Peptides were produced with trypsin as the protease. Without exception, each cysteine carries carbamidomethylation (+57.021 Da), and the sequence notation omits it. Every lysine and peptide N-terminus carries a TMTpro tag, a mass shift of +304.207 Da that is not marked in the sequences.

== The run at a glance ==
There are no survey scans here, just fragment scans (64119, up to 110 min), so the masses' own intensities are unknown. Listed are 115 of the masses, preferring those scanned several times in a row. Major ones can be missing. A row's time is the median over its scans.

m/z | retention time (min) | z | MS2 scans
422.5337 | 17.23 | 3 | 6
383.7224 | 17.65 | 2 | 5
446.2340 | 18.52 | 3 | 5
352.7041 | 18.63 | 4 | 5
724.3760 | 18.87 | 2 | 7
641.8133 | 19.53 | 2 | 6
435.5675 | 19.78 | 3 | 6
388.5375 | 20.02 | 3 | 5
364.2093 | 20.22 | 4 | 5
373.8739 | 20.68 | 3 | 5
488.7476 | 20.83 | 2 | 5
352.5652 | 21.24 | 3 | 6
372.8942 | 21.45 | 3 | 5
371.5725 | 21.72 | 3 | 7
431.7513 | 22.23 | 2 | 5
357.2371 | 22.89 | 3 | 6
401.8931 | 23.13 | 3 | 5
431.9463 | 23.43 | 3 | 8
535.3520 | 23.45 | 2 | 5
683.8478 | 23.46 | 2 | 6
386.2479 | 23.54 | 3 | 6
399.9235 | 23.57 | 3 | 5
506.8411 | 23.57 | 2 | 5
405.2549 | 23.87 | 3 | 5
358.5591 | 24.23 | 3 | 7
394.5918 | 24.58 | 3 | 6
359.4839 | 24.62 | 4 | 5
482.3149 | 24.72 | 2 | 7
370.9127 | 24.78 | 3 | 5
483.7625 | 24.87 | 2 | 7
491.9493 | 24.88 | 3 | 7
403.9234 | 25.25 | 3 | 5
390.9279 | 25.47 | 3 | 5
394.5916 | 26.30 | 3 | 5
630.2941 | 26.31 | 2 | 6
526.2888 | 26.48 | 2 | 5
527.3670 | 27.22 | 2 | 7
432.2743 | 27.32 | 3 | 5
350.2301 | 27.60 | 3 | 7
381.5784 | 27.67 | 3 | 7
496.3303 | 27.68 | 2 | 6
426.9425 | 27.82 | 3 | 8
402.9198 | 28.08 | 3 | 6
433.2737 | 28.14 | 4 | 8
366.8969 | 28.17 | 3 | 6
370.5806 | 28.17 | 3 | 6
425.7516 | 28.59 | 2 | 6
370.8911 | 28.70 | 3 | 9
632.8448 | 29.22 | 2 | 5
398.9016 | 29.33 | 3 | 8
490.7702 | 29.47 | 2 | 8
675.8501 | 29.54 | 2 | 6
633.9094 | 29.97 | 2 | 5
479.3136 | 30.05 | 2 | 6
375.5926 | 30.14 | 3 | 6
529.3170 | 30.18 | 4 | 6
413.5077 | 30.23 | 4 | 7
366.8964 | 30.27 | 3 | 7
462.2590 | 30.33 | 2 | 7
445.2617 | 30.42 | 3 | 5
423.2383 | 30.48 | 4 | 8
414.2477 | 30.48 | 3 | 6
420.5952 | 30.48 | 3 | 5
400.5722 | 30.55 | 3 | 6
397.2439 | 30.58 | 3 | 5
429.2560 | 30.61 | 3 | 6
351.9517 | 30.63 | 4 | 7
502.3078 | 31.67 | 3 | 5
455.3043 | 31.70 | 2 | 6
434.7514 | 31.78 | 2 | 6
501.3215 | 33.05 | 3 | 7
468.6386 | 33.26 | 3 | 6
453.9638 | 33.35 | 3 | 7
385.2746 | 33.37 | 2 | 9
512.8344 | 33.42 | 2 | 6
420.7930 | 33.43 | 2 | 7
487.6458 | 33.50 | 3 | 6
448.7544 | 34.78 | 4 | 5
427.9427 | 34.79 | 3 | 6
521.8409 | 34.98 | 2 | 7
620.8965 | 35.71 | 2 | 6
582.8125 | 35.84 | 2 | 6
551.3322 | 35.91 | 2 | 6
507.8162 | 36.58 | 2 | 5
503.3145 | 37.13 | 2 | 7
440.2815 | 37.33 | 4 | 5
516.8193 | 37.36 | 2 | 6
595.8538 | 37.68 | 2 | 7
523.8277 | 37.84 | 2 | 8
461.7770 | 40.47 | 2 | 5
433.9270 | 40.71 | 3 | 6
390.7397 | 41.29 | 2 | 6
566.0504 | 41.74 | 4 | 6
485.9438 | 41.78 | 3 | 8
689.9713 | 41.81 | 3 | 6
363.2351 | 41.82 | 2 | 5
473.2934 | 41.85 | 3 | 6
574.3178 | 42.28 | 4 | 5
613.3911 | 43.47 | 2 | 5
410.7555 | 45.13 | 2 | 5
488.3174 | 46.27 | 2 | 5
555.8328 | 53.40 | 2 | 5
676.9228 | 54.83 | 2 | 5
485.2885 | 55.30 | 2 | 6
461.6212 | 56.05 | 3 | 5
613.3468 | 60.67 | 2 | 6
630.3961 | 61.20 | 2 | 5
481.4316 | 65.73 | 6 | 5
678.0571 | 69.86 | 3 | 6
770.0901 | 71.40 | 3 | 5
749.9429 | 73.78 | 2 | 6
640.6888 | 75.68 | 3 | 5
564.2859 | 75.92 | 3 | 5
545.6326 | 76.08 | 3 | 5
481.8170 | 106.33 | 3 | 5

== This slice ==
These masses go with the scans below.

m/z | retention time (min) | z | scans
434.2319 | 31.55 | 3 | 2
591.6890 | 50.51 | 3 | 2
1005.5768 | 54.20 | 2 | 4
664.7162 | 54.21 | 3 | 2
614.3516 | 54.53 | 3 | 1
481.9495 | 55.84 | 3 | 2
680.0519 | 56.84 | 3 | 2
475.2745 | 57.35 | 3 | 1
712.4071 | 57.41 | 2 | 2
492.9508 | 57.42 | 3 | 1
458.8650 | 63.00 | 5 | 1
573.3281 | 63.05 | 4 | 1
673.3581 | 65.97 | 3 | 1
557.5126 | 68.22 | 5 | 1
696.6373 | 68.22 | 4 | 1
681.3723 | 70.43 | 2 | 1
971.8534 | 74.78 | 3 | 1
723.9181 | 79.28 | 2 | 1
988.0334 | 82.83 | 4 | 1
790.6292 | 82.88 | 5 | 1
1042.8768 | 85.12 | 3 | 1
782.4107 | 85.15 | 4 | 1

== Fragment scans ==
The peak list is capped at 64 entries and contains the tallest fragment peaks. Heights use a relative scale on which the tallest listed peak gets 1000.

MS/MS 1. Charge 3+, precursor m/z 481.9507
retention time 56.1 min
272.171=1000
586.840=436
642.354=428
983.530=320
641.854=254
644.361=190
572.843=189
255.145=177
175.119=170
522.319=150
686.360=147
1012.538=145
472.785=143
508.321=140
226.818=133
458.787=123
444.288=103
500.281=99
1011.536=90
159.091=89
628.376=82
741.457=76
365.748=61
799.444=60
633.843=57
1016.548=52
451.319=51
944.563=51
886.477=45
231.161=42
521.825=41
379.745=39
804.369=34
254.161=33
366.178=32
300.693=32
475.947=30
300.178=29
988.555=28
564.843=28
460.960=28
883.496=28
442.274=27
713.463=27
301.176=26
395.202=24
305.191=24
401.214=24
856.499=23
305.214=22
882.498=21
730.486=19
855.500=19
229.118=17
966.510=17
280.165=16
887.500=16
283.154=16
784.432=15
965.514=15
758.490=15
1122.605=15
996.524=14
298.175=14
Peak labels:
m/z 175.119: y1 +R
m/z 272.171: y2 +P
m/z 401.214: y3 +E
m/z 500.281: y4 +V
m/z 686.360: y5 +W
m/z 799.444: y6 +L
m/z 886.477: y7 +S
m/z 983.530: y8 +P
m/z 231.161: b1^2 +R
m/z 758.490: b4 +PSL
m/z 379.745: b4^2
m/z 944.563: b5 +W
m/z 472.785: b5^2
m/z 522.319: b6^2 +V
m/z 586.840: b7^2 +E
m/z 254.161: y2-H2O
m/z 255.145: y2-NH3
m/z 965.514: y8-H2O
m/z 966.510: y8-NH3
m/z 628.376: b3-NH3
m/z 741.457: b4-NH3
m/z 730.486: a4
m/z 475.947: parent-H2O^3
m/z 229.118: int. VE
m/z 280.165: int. PSL-H2O
m/z 298.175: int. PSL
m/z 159.091: imm(W)
m/z 305.214: whole tag
Peptide matches:
- RPSLWVEPR [99%]

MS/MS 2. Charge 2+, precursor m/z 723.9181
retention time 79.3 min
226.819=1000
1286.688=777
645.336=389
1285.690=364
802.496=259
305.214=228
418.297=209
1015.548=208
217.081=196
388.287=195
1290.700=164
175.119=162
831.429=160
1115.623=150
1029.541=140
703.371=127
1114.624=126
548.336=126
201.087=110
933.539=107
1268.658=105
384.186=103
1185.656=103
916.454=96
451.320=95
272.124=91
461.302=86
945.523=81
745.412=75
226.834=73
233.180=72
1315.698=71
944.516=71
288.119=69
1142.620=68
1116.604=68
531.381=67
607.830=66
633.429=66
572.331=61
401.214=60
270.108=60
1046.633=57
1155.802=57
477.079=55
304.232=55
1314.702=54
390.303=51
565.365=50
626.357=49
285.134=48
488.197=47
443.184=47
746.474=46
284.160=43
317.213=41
Peak labels:
m/z 175.119: y1 +R
m/z 401.214: y3 +PE
m/z 645.336: y5 +ML
m/z 916.454: y8 +GVD
m/z 1029.541: y9 +I
m/z 418.297: b1 +I
m/z 531.381: b2 +I
m/z 802.496: b5 +GVD
m/z 933.539: b6 +M
m/z 1046.633: b7 +L
m/z 384.186: y3-NH3
m/z 390.303: a1
m/z 272.124: int. GVD
m/z 305.214: whole tag
Peptide matches:
- IIGVDMLPER [99%]

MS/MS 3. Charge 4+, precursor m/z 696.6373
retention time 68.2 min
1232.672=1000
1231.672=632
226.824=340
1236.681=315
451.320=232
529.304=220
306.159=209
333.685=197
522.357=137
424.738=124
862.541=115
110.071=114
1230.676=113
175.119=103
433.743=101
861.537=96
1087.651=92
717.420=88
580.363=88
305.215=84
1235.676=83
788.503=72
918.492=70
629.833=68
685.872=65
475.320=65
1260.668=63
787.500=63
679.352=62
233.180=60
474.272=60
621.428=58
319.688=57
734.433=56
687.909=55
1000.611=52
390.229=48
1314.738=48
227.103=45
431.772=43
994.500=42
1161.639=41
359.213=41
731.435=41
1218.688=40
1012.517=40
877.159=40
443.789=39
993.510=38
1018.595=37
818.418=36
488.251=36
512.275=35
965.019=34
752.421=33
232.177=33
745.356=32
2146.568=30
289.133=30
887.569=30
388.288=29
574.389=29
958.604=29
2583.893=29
Peak labels:
m/z 451.320: y1 +K
m/z 580.363: y2 +E
m/z 717.420: y3 +H
m/z 359.213: y3^2
m/z 1000.611: y6 +GLL
m/z 1314.738: y9 +GEQ
m/z 752.421: y17^3
m/z 529.304: b2 +SH
m/z 333.685: b3^2 +H
m/z 390.229: b4^2 +I
m/z 433.743: b5^2 +S
m/z 685.872: b9^2
m/z 424.738: b5-H2O^2
m/z 474.272: b6-H2O^2
m/z 110.071: imm(H)
m/z 305.215: whole tag
Peptide matches:
- SHHISVYEIVGEQGLLHEK [99%]

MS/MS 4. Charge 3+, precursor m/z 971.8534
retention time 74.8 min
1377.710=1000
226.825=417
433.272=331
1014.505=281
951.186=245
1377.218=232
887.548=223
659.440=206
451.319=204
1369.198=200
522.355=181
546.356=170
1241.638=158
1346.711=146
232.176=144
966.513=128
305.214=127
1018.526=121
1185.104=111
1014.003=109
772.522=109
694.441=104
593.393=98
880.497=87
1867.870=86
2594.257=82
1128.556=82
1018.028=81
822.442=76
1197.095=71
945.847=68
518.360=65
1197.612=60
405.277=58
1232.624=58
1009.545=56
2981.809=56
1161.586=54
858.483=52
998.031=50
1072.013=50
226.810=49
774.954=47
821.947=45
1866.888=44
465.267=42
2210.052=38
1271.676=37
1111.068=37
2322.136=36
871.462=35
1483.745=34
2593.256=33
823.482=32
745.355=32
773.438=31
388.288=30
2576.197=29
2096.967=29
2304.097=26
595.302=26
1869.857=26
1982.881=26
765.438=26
Peak labels:
m/z 451.319: y1 +K
m/z 522.355: y2 +A
m/z 593.393: y3 +A
m/z 694.441: y4 +T
m/z 823.482: y5 +E
m/z 880.497: y6 +G
m/z 1009.545: y7 +E
m/z 1271.676: y9 +YV
m/z 1014.003: y15^2
m/z 433.272: b1 +Q
m/z 546.356: b2 +I
m/z 659.440: b3 +L
m/z 772.522: b4 +L
m/z 887.548: b5 +D
m/z 821.947: b11^2
m/z 1232.624: y19-NH3^2
m/z 405.277: a1
m/z 518.360: a2
m/z 305.214: whole tag
m/z 822.442: b11^2 isotope
Peptide matches:
- QILLDTYYGRDYVEGETAAK [99%]

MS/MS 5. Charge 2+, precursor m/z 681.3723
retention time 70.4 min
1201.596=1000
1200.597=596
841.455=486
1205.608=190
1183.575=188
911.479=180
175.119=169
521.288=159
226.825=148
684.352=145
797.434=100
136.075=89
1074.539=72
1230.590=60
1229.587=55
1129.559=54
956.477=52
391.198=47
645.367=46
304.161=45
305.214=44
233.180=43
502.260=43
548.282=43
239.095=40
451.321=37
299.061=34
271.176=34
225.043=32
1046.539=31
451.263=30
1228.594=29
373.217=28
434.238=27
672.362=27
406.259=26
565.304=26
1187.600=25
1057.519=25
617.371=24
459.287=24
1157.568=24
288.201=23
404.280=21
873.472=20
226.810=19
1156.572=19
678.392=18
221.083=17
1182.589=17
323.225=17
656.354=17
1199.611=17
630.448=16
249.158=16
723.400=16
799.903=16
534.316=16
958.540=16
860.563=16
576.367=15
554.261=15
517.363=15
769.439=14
Peak labels:
m/z 175.119: y1 +R
m/z 288.201: y2 +L
m/z 451.263: y3 +Y
m/z 565.304: y4 +N
m/z 678.392: y5 +L
m/z 841.455: y6 +Y
m/z 956.477: y7 +D
m/z 406.259: b1 +T
m/z 521.288: b2 +D
m/z 684.352: b3 +Y
m/z 797.434: b4 +L
m/z 911.479: b5 +N
m/z 1074.539: b6 +Y
m/z 271.176: y2-NH3
m/z 434.238: y3-NH3
m/z 548.282: y4-NH3
m/z 1057.519: b6-NH3
m/z 656.354: a3
m/z 769.439: a4
m/z 1046.539: a6
m/z 672.362: parent-H2O^2
m/z 391.198: int. YLN
m/z 554.261: int. YLNY
m/z 136.075: imm(Y)
m/z 305.214: whole tag
Peptide matches:
- TDYLNYLR [99%]

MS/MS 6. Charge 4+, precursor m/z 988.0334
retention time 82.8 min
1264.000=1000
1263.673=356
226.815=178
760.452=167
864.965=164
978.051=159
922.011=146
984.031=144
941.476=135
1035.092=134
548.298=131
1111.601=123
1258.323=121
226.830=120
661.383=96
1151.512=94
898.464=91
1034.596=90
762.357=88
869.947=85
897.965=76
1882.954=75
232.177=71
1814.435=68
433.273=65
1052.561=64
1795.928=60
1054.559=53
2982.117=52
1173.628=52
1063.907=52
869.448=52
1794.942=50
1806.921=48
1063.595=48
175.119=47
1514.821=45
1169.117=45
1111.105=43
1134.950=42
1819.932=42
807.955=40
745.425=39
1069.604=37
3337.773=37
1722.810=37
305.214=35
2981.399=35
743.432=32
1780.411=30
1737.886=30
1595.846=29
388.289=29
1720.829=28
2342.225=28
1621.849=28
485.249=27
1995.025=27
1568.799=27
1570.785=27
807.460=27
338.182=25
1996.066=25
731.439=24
Peak labels:
m/z 175.119: y1 +R
m/z 338.182: y2 +Y
m/z 485.249: y3 +F
m/z 762.357: y5 +YN
m/z 1151.512: y8 +YPE
m/z 1737.886: y11 +PGK
m/z 869.448: y11^2
m/z 897.965: y12^2 +G
m/z 941.476: y13^2 +S
m/z 1995.025: y14 +I
m/z 1054.559: y15^2 +L
m/z 1111.105: y16^2 +L
m/z 1063.907: y21^3
m/z 433.273: b1 +Q
m/z 548.298: b2 +D
m/z 661.383: b3 +L
m/z 760.452: b4 +V
m/z 1052.561: b6 +YE
m/z 807.460: b8^2 +KE
m/z 864.965: b9^2 +D
m/z 978.051: b11^2 +LL
m/z 1034.596: b12^2 +I
m/z 743.432: b4-NH3
m/z 1069.604: b13-NH3^2
m/z 305.214: whole tag
m/z 807.955: b8^2 isotope
m/z 869.947: y11^2 isotope
m/z 898.464: y12^2 isotope
m/z 1035.092: b12^2 isotope
Peptide matches:
- QDLVYEKEDLLISGPGKYPEYNFYR [99%]

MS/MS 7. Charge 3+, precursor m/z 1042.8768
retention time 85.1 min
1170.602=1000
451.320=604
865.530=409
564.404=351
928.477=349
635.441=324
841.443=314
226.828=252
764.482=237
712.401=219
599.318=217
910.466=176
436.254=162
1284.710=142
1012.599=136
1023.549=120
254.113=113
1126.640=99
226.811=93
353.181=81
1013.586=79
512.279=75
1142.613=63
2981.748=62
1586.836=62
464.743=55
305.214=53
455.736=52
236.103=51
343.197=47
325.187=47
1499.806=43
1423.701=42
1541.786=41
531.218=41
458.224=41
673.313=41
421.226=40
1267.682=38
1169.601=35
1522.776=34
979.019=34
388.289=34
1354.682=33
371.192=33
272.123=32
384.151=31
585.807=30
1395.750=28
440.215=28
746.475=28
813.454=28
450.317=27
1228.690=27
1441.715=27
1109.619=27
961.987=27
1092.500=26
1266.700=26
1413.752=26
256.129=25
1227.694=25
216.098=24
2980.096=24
Peak labels:
m/z 451.320: y1 +K
m/z 564.404: y2 +L
m/z 635.441: y3 +A
m/z 764.482: y4 +E
m/z 865.530: y5 +T
m/z 1012.599: y6 +F
m/z 1126.640: y7 +N
m/z 1227.694: y8 +T
m/z 1284.710: y9 +G
m/z 1499.806: y11 +SQ
m/z 1586.836: y12 +S
m/z 979.019: y16^2
m/z 436.254: b1 +M
m/z 599.318: b2 +Y
m/z 712.401: b3 +L
m/z 841.443: b4 +E
m/z 928.477: b5 +S
m/z 1170.602: b7 +LE
m/z 1354.682: b9 +PS
m/z 1441.715: b10 +S
m/z 746.475: y4-H2O
m/z 1109.619: y7-NH3
m/z 1266.700: y9-H2O
m/z 1267.682: y9-NH3
m/z 1395.750: y10-NH3
m/z 910.466: b5-H2O
m/z 1023.549: b6-H2O
m/z 1423.701: b10-H2O
m/z 1522.776: b11-H2O
m/z 813.454: a4
m/z 1142.613: a7
m/z 216.098: int. SQ
m/z 254.113: int. PSS-H2O
m/z 272.123: int. PSS
m/z 371.192: int. PSSV
m/z 458.224: int. PSSVS
m/z 305.214: whole tag
m/z 1228.690: y8 isotope
Peptide matches:
- MYLESLEPSSVSSQGTNFTEALK [99%]

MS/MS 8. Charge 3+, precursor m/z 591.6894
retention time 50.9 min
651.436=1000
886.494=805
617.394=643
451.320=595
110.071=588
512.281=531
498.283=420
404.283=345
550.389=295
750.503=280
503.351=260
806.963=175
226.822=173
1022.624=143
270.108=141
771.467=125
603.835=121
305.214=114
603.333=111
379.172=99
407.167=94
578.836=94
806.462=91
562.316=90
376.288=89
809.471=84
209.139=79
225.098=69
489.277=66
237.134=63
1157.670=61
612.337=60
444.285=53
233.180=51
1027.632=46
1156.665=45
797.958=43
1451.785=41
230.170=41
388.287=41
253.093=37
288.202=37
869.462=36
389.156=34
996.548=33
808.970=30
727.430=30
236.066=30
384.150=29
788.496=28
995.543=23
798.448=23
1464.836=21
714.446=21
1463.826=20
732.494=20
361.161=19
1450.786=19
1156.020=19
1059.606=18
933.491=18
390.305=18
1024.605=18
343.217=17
Peak labels:
m/z 451.320: y1 +K
m/z 550.389: y2 +V
m/z 651.436: y3 +T
m/z 750.503: y4 +V
m/z 444.285: y5^2 +H
m/z 1059.606: y7 +GD
m/z 1156.665: y8 +P
m/z 578.836: y8^2
m/z 404.283: b1 +V
m/z 503.351: b2 +V
m/z 617.394: b3 +N
m/z 714.446: b4 +P
m/z 771.467: b5 +G
m/z 886.494: b6 +D
m/z 512.281: b7^2 +H
m/z 612.337: b9^2 +VT
m/z 732.494: y4-H2O
m/z 869.462: b6-NH3
m/z 603.333: b9-H2O^2
m/z 376.288: a1
m/z 209.139: int. HV-CO
m/z 225.098: int. DH-CO
m/z 237.134: int. HV
m/z 253.093: int. DH
m/z 270.108: int. PGD
m/z 384.150: int. NPGD
m/z 407.167: int. PGDH
m/z 110.071: imm(H)
m/z 305.214: whole tag
m/z 603.835: b9-H2O^2 isotope
m/z 1157.670: y8 isotope
Peptide matches:
- VVNPGDHVTVK [99%]

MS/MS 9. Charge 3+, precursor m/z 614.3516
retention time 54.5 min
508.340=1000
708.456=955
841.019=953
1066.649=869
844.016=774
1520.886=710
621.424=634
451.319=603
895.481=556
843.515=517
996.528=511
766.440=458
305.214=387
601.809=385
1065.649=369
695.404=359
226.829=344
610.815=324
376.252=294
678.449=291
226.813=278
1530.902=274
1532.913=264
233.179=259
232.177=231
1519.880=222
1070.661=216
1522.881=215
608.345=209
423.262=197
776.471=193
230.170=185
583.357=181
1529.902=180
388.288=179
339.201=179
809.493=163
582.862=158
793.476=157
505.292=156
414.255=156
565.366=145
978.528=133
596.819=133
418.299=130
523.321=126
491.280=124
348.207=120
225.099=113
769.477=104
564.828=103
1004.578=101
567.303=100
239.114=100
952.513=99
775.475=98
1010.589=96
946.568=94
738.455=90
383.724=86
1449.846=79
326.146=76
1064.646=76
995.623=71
Peak labels:
m/z 451.319: y1 +K
m/z 508.340: y2 +G
m/z 621.424: y3 +I
m/z 708.456: y4 +S
m/z 423.262: y5^2 +H
m/z 946.568: y6 +T
m/z 376.252: b1 +A
m/z 523.321: b2 +F
m/z 695.404: b4 +TA
m/z 766.440: b5 +A
m/z 895.481: b6 +E
m/z 996.528: b7 +T
m/z 567.303: b8^2 +H
m/z 610.815: b9^2 +S
m/z 414.255: y5-H2O^2
m/z 978.528: b7-H2O
m/z 601.809: b9-H2O^2
m/z 608.345: parent-H2O^3
m/z 225.099: int. HS
m/z 239.114: int. TH
m/z 326.146: int. THS
m/z 305.214: whole tag
Peptide matches:
- AFTAAETHSIGK [99%]

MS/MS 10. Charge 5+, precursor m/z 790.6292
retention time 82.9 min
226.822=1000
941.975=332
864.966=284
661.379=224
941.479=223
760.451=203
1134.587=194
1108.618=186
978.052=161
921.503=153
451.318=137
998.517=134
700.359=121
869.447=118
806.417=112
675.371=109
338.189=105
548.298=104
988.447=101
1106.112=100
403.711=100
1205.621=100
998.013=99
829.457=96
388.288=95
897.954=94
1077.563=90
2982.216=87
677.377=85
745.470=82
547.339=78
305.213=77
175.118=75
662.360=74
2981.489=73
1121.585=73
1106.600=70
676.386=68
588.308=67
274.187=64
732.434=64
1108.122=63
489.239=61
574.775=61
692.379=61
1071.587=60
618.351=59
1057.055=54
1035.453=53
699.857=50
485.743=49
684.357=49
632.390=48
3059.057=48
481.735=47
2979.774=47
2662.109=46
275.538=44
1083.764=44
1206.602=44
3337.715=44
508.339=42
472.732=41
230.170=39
Same neutral mass as scan 6, at another charge and at about the same time. Shared peaks include that scan's b3, b4, b9^2, b11^2, y1, y11^2, y12^2 and y13^2.
Peak labels:
m/z 175.118: y1 +R
m/z 988.447: y7
m/z 869.447: y11^2
m/z 897.954: y12^2 +G
m/z 941.479: y13^2 +S
m/z 998.013: y14^2 +I
m/z 548.298: b2 +QD
m/z 661.379: b3 +L
m/z 760.451: b4 +V
m/z 864.966: b9^2
m/z 921.503: b10^2 +L
m/z 978.052: b11^2 +L
m/z 677.377: int. KED
m/z 806.417: int. EKED
m/z 305.213: whole tag
m/z 941.975: y13^2 isotope
m/z 998.517: y14^2 isotope
Peptide matches:
- QDLVYEKEDLLISGPGKYPEYNFYR [90%]

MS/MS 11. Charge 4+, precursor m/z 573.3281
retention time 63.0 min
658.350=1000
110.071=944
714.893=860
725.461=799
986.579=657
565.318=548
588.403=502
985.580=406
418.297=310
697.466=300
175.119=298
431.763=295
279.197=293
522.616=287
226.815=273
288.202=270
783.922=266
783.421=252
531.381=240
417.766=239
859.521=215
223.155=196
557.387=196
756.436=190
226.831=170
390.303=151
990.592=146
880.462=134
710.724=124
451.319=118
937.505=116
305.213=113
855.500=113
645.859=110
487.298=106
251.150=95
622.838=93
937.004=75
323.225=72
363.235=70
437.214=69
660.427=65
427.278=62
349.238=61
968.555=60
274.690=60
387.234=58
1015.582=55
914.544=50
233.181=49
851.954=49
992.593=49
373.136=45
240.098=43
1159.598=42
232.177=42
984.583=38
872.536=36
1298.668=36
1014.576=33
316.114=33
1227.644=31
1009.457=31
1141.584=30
Peak labels:
m/z 175.119: y1 +R
m/z 557.387: y4 +ILR
m/z 279.197: y4^2
m/z 387.234: y6^2 +TD
m/z 872.536: y7 +V
m/z 565.318: y9^2 +EQ
m/z 622.838: y10^2 +D
m/z 658.350: y11^2 +A
m/z 714.893: y12^2 +I
m/z 783.421: y13^2 +H
m/z 522.616: y13^3
m/z 851.954: y14^2 +H
m/z 880.462: y15^2 +G
m/z 937.004: y16^2 +I
m/z 418.297: b1 +L
m/z 531.381: b2 +I
m/z 588.403: b3 +G
m/z 725.461: b4 +H
m/z 363.235: b4^2
m/z 431.763: b5^2 +H
m/z 645.859: b9^2
m/z 427.278: y3-NH3
m/z 756.436: y6-NH3
m/z 855.500: y7-NH3
m/z 1298.668: y11-NH3
m/z 390.303: a1
m/z 697.466: a4
m/z 223.155: int. HI-CO
m/z 251.150: int. HI
m/z 316.114: int. ADE
m/z 373.136: int. DEQ
m/z 437.214: int. HIAD
m/z 110.071: imm(H)
m/z 305.213: whole tag
m/z 783.922: y13^2 isotope
m/z 937.505: y16^2 isotope
Peptide matches:
- LIGHHIADEQVTDILRR [99%]

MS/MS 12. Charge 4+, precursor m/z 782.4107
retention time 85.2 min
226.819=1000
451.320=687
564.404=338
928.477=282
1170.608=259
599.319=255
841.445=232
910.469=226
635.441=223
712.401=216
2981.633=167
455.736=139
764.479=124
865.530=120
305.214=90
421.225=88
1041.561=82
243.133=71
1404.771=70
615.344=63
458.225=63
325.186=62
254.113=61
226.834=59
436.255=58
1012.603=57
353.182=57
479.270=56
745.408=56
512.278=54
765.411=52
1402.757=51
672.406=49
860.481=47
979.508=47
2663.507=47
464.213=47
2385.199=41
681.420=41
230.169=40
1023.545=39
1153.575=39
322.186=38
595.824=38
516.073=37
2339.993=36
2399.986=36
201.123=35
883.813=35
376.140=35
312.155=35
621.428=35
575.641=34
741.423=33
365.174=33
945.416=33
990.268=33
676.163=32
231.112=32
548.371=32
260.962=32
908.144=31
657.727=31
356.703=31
Same neutral mass as scan 7, at another charge and at about the same time. Shared peaks include that scan's b5, b7, y1, y2, y3, y4, y5 and y6.
Peak labels:
m/z 451.320: y1 +K
m/z 564.404: y2 +L
m/z 635.441: y3 +A
m/z 764.479: y4 +E
m/z 865.530: y5 +T
m/z 1012.603: y6 +F
m/z 436.255: b1 +M
m/z 599.319: b2 +Y
m/z 712.401: b3 +L
m/z 841.445: b4 +E
m/z 928.477: b5 +S
m/z 1041.561: b6 +L
m/z 1170.608: b7 +E
m/z 910.469: b5-H2O
m/z 1023.545: b6-H2O
m/z 201.123: int. SL
m/z 243.133: int. LE
m/z 458.225: int. PSSVS
m/z 464.213: int. TNFT
m/z 305.214: whole tag
Peptide matches:
- MYLESLEPSSVSSQGTNFTEALK [99%]

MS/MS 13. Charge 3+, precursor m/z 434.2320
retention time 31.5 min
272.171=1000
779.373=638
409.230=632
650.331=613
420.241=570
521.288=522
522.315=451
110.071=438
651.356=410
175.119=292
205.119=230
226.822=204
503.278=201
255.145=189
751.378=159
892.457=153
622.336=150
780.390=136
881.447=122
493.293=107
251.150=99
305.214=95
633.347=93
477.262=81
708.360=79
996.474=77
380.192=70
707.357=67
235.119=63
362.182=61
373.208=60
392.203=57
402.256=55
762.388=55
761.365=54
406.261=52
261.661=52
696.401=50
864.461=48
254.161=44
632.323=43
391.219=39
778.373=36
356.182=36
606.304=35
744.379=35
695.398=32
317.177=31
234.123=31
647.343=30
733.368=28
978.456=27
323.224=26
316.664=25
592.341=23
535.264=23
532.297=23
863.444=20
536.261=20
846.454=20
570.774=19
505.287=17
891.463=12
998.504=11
Peak labels:
m/z 175.119: y1 +R
m/z 272.171: y2 +P
m/z 409.230: y3 +H
m/z 205.119: y3^2
m/z 522.315: y4 +L
m/z 261.661: y4^2
m/z 651.356: y5 +E
m/z 881.447: y7 +TE
m/z 420.241: b1 +D
m/z 521.288: b2 +T
m/z 650.331: b3 +E
m/z 779.373: b4 +E
m/z 892.457: b5 +L
m/z 254.161: y2-H2O
m/z 255.145: y2-NH3
m/z 391.219: y3-H2O
m/z 392.203: y3-NH3
m/z 505.287: y4-NH3
m/z 633.347: y5-H2O
m/z 317.177: y5-H2O^2
m/z 762.388: y6-H2O
m/z 863.444: y7-H2O
m/z 503.278: b2-H2O
m/z 632.323: b3-H2O
m/z 761.365: b4-H2O
m/z 493.293: a2
m/z 622.336: a3
m/z 751.378: a4
m/z 864.461: a5
m/z 235.119: int. HP
m/z 251.150: int. LH
m/z 362.182: int. ELH-H2O
m/z 380.192: int. ELH
m/z 110.071: imm(H)
m/z 305.214: whole tag
Peptide matches:
- DTEELHPR [99%]

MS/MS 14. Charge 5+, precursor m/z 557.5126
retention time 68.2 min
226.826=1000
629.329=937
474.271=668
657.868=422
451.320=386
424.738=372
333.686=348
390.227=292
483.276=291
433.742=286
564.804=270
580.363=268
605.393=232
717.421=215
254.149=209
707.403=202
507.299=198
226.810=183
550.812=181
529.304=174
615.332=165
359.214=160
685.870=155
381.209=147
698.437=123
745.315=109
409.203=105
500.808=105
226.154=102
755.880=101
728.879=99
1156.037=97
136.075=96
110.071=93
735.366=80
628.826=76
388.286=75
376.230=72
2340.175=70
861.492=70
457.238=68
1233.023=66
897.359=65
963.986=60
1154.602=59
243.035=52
Same neutral mass as scan 3, in a different charge state and at about the same time. Shared peaks include scan 3's b3^2, b4^2, b5^2, b9^2, y1, y2, y3 and y3^2.
Peak labels:
m/z 451.320: y1 +K
m/z 580.363: y2 +E
m/z 717.421: y3 +H
m/z 359.214: y3^2
m/z 500.808: y6^2 +GLL
m/z 657.868: y9^2 +GEQ
m/z 707.403: y10^2 +V
m/z 529.304: b2 +SH
m/z 333.686: b3^2 +H
m/z 390.227: b4^2 +I
m/z 433.742: b5^2 +S
m/z 483.276: b6^2 +V
m/z 564.804: b7^2 +Y
m/z 629.329: b8^2 +E
m/z 685.870: b9^2 +I
m/z 424.738: b5-H2O^2
m/z 474.271: b6-H2O^2
m/z 110.071: imm(H)
m/z 136.075: imm(Y)
Peptide matches:
- SHHISVYEIVGEQGLLHEK [99%]

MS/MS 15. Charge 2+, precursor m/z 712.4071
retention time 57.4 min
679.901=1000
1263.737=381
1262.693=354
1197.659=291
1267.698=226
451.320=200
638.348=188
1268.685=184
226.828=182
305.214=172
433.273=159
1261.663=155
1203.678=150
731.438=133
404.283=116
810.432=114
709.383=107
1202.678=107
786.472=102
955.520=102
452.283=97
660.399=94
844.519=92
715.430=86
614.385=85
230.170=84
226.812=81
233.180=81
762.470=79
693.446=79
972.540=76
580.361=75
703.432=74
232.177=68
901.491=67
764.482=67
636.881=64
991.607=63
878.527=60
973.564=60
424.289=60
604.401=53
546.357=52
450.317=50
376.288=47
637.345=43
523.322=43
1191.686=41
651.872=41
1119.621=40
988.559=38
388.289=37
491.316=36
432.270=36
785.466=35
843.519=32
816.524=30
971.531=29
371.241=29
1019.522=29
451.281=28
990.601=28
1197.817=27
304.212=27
Peak labels:
m/z 451.320: y1 +K
m/z 614.385: y2 +Y
m/z 715.430: y3 +T
m/z 786.472: y4 +A
m/z 901.491: y5 +D
m/z 972.540: y6 +A
m/z 452.283: b1 +F
m/z 523.322: b2 +A
m/z 638.348: b3 +D
m/z 709.383: b4 +A
m/z 810.432: b5 +T
m/z 424.289: a1
m/z 305.214: whole tag
Peptide matches:
- FADATYK [99%]
Likely interfering peptide: QLNALEK (2+, m/z 712.44): b2 546.357, y2 580.361, b3 660.399, y3 693.446, b4 731.438, y4 764.482, b5 844.519, y5 878.527, b6 973.564, y6 991.607

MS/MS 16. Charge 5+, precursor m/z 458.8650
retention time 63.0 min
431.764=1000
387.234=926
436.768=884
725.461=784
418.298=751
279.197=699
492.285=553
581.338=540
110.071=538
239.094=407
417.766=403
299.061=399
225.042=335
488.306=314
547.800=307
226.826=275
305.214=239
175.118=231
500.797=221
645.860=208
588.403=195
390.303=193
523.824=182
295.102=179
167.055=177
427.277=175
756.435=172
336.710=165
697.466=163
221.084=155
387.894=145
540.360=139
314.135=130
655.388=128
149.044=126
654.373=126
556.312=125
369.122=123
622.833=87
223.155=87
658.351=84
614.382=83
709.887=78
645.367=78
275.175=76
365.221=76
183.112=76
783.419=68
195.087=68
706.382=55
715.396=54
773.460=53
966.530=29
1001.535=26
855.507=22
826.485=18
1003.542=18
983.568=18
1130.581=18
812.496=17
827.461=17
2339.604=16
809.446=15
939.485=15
The same neutral mass as scan 11, at another charge and at about the same time. Recurring here: scan 11's b5^2, b9^2, y1, y4^2, y6^2, y10^2, y11^2 and y13^2.
Peak labels:
m/z 175.118: y1 +R
m/z 279.197: y4^2 +ILR
m/z 336.710: y5^2 +D
m/z 773.460: y6 +T
m/z 387.234: y6^2
m/z 436.768: y7^2 +V
m/z 500.797: y8^2 +Q
m/z 622.833: y10^2 +DE
m/z 658.351: y11^2 +A
m/z 783.419: y13^2 +HI
m/z 418.298: b1 +L
m/z 588.403: b3 +IG
m/z 725.461: b4 +H
m/z 431.764: b5^2 +H
m/z 488.306: b6^2 +I
m/z 523.824: b7^2 +A
m/z 581.338: b8^2 +D
m/z 387.894: b8^3
m/z 645.860: b9^2 +E
m/z 709.887: b10^2 +Q
m/z 427.277: y3-NH3
m/z 540.360: y4-NH3
m/z 655.388: y5-NH3
m/z 756.435: y6-NH3
m/z 855.507: y7-NH3
m/z 983.568: y8-NH3
m/z 492.285: y8-NH3^2
m/z 556.312: y9-H2O^2
m/z 706.382: y12-NH3^2
m/z 390.303: a1
m/z 697.466: a4
m/z 195.087: int. GH
m/z 110.071: imm(H)
m/z 305.214: whole tag
Peptide matches:
- LIGHHIADEQVTDILRR [99%]

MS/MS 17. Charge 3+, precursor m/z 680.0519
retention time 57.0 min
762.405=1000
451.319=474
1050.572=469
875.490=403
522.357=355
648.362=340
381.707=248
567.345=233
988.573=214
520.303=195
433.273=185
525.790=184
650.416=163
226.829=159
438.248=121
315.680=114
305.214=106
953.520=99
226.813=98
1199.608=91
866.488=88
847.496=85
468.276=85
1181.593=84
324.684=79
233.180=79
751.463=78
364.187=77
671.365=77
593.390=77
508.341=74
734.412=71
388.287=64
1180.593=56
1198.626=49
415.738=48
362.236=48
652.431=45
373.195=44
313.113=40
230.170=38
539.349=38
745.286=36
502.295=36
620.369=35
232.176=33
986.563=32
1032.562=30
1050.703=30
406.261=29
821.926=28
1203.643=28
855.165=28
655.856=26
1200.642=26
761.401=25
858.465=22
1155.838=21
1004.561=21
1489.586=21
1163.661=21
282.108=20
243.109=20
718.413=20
Peak labels:
m/z 451.319: y1 +K
m/z 522.357: y2 +A
m/z 593.390: y3 +A
m/z 650.416: y4 +G
m/z 751.463: y5 +T
m/z 866.488: y6 +S(+27.99)
m/z 953.520: y7 +S
m/z 1050.572: y8 +P
m/z 525.790: y8^2
m/z 1163.661: y9 +I
m/z 362.236: b1 +G
m/z 433.273: b2 +A
m/z 520.303: b3 +S
m/z 648.362: b4 +Q
m/z 762.405: b5 +N
m/z 875.490: b6 +I
m/z 988.573: b7 +I
m/z 1032.562: y8-H2O
m/z 502.295: b3-H2O
m/z 858.465: b6-NH3
m/z 620.369: a4
m/z 734.412: a5
m/z 847.496: a6
m/z 243.109: int. QN
m/z 305.214: whole tag
Peptide matches:
- GASQNIIPSS(+27.99)TGAAK [80%]
- GASQNIIPS(+27.99)STGAAK [10%]
The site of the modification is ambiguous.

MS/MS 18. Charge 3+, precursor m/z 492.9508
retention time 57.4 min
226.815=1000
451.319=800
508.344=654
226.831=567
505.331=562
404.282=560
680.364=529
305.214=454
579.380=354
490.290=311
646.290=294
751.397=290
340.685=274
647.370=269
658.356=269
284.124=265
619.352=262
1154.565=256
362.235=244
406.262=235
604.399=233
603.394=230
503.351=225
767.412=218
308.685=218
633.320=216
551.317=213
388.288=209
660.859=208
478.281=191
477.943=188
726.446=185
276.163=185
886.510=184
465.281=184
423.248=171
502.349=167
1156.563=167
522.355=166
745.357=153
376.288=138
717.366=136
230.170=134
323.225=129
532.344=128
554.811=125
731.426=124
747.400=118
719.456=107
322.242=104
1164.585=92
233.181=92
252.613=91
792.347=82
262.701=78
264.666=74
Peak labels:
m/z 451.319: y1 +K
m/z 508.344: y2 +G
m/z 579.380: y3 +A
m/z 726.446: y4 +F
m/z 404.282: b1 +V
m/z 551.317: b2 +M(+15.99)
m/z 680.364: b3 +E
m/z 751.397: b4 +A
m/z 376.288: a1
m/z 305.214: whole tag
Peptide matches:
- VM(+15.99)EAFAGK [99%]

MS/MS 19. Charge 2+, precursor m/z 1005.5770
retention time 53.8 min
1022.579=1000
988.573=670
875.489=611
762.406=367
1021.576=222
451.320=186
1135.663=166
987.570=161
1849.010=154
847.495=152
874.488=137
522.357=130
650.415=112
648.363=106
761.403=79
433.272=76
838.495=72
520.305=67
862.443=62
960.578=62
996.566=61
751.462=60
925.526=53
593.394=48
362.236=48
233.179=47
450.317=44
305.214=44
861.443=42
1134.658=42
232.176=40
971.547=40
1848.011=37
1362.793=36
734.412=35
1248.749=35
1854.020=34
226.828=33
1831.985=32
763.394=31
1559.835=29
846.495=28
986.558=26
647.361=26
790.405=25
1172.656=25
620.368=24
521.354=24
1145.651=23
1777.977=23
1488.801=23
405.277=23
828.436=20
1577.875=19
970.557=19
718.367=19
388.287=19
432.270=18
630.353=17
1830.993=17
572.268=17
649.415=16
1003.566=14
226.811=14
Peak labels:
m/z 451.320: y1 +K
m/z 522.357: y2 +A
m/z 593.394: y3 +A
m/z 650.415: y4 +G
m/z 751.462: y5 +T
m/z 838.495: y6 +S
m/z 925.526: y7 +S
m/z 1022.579: y8 +P
m/z 1135.663: y9 +I
m/z 1248.749: y10 +I
m/z 1362.793: y11 +N
m/z 1577.875: y13 +SQ
m/z 362.236: b1 +G
m/z 433.272: b2 +A
m/z 520.305: b3 +S
m/z 648.363: b4 +Q
m/z 762.406: b5 +N
m/z 875.489: b6 +I
m/z 988.573: b7 +I
m/z 1172.656: b9 +PS
m/z 1488.801: b13
m/z 1559.835: b14 +A
m/z 630.353: b4-H2O
m/z 970.557: b7-H2O
m/z 971.547: b7-NH3
m/z 405.277: a2
m/z 620.368: a4
m/z 734.412: a5
m/z 847.495: a6
m/z 960.578: a7
m/z 996.566: parent-H2O^2
m/z 305.214: whole tag
Peptide matches:
- GASQNIIPSSTGAAK [99%]

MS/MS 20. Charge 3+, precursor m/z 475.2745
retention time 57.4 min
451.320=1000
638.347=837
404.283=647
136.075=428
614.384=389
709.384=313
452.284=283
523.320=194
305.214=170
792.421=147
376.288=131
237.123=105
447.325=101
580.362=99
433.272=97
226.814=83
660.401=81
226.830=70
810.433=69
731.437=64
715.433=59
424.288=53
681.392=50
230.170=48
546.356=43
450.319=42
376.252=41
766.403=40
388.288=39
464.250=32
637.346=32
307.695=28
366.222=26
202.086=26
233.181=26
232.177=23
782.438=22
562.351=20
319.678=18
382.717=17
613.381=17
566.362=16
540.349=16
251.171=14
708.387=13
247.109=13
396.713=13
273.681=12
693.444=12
Same neutral mass as scan 15, at another charge and at about the same time. The peaks in common include that scan's b1, b2, b3, b4, b5, y1, y2 and y3.
Peak labels:
m/z 451.320: y1 +K
m/z 614.384: y2 +Y
m/z 307.695: y2^2
m/z 715.433: y3 +T
m/z 452.284: b1 +F
m/z 523.320: b2 +A
m/z 638.347: b3 +D
m/z 709.384: b4 +A
m/z 810.433: b5 +T
m/z 792.421: b5-H2O
m/z 424.288: a1
m/z 681.392: a4
m/z 782.438: a5
m/z 136.075: imm(Y)
m/z 305.214: whole tag
Peptide matches:
- FADATYK [99%]

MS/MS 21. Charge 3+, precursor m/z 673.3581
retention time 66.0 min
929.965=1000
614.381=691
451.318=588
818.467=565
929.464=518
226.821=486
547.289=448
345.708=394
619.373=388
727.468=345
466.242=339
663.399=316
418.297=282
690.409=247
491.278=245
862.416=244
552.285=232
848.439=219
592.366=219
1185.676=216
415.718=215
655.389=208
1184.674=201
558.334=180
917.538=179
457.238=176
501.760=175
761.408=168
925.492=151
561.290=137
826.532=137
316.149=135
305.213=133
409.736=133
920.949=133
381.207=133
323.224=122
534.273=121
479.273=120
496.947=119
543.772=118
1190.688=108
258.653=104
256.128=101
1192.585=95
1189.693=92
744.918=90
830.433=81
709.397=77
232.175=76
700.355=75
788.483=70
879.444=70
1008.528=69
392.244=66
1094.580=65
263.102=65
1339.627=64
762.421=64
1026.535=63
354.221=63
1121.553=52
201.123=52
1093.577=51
Peak labels:
m/z 258.653: y4^2
m/z 879.444: y7 +YAE
m/z 1093.577: y9 +TL
m/z 547.289: y9^2
m/z 392.244: b1 +S
m/z 479.273: b2 +S
m/z 592.366: b3 +L
m/z 663.399: b4 +A
m/z 925.492: b6 +FD
m/z 1026.535: b7 +T
m/z 862.416: y7-NH3
m/z 761.408: y13-H2O^2
m/z 1008.528: b7-H2O
m/z 305.213: whole tag
m/z 1094.580: y9 isotope
Peptide matches:
- SSLAFDTLYAEGQRR [99%]

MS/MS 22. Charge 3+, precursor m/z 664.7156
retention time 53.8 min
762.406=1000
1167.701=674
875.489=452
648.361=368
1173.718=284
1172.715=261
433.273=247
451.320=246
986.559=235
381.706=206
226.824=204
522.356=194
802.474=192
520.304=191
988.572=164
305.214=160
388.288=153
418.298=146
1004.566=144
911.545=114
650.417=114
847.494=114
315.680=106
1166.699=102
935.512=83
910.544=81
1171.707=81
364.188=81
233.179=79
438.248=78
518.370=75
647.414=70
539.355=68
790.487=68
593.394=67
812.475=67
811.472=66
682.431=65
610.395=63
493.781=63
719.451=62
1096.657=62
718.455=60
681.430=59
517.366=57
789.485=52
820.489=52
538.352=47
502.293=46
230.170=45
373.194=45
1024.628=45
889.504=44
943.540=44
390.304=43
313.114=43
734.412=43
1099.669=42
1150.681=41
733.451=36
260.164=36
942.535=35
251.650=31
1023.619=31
Compared with scan 19, this peptide measures about 18.01 Da lighter. The peaks in common include that scan's b4, b5, b6, b7, y1, y2, y3 and y4. Shifted by that mass: scan 19's y5 to 733.451, y6 to 820.489, y8 to 1004.566.
Peak labels:
m/z 451.320: y1 +K
m/z 522.356: y2 +A
m/z 593.394: y3 +A
m/z 650.417: y4 +G
m/z 733.451: y5 +T(-18.01)
m/z 820.489: y6 +S
m/z 1004.566: y8 +PS
m/z 433.273: b2 +GA
m/z 520.304: b3 +S
m/z 648.361: b4 +Q
m/z 762.406: b5 +N
m/z 875.489: b6 +I
m/z 988.572: b7 +I
m/z 802.474: y6-H2O
m/z 889.504: y7-H2O
m/z 986.559: y8-H2O
m/z 493.781: y8-H2O^2
m/z 502.293: b3-H2O
m/z 734.412: a5
m/z 847.494: a6
m/z 305.214: whole tag
Peptide matches:
- GASQNIIPSST(-18.01)GAAK [60%]
- GASQNIIPSS(-18.01)TGAAK [25%]
The site of the modification is ambiguous.

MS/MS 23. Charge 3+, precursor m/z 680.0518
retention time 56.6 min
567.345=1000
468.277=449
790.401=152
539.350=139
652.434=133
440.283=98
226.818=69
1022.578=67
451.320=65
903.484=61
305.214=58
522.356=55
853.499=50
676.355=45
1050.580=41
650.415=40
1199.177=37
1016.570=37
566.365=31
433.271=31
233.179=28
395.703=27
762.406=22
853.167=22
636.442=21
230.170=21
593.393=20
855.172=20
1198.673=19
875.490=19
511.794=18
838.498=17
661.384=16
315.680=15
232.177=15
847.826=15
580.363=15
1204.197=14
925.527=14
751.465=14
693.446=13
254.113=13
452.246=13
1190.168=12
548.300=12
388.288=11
Relative to scan 19, the neutral mass is about 27.99 Da heavier. Shared peaks include that scan's y1, y2, y3, y4, y5, y6, y7 and y8. Shifted by that mass: that scan's b3 to 548.300, b4 to 676.355, b5 to 790.401, b6 to 903.484, b7 to 1016.570.
Peak labels:
m/z 451.320: y1 +K
m/z 522.356: y2 +A
m/z 593.393: y3 +A
m/z 650.415: y4 +G
m/z 751.465: y5 +T
m/z 838.498: y6 +S
m/z 925.527: y7 +S
m/z 1022.578: y8 +P
m/z 511.794: y8^2
m/z 433.271: b2 +GA
m/z 548.300: b3 +S(+27.99)
m/z 676.355: b4 +Q
m/z 790.401: b5 +N
m/z 903.484: b6 +I
m/z 1016.570: b7 +I
m/z 762.406: a5
m/z 875.490: a6
m/z 305.214: whole tag
Peptide matches:
- GAS(+27.99)QNIIPSSTGAAK [90%]

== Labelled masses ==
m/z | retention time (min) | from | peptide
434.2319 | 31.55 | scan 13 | DTEELHPR
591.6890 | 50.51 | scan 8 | VVNPGDHVTVK
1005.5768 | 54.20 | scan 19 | GASQNIIPSSTGAAK
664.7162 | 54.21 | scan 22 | GASQNIIPSST(-18.01)GAAK (site uncertain)
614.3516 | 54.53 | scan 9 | AFTAAETHSIGK
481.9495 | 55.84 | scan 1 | RPSLWVEPR
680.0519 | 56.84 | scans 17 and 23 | GAS(+27.99)QNIIPSSTGAAK
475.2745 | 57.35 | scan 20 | FADATYK
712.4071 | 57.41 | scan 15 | FADATYK
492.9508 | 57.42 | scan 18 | VM(+15.99)EAFAGK
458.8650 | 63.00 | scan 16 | LIGHHIADEQVTDILRR
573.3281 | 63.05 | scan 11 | LIGHHIADEQVTDILRR
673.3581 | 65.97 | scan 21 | SSLAFDTLYAEGQRR
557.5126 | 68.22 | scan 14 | SHHISVYEIVGEQGLLHEK
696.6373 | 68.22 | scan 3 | SHHISVYEIVGEQGLLHEK
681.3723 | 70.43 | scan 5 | TDYLNYLR
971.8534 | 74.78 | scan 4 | QILLDTYYGRDYVEGETAAK
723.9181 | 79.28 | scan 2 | IIGVDMLPER
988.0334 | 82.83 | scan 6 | QDLVYEKEDLLISGPGKYPEYNFYR
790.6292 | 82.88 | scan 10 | QDLVYEKEDLLISGPGKYPEYNFYR
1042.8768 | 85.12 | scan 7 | MYLESLEPSSVSSQGTNFTEALK
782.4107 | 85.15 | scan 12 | MYLESLEPSSVSSQGTNFTEALK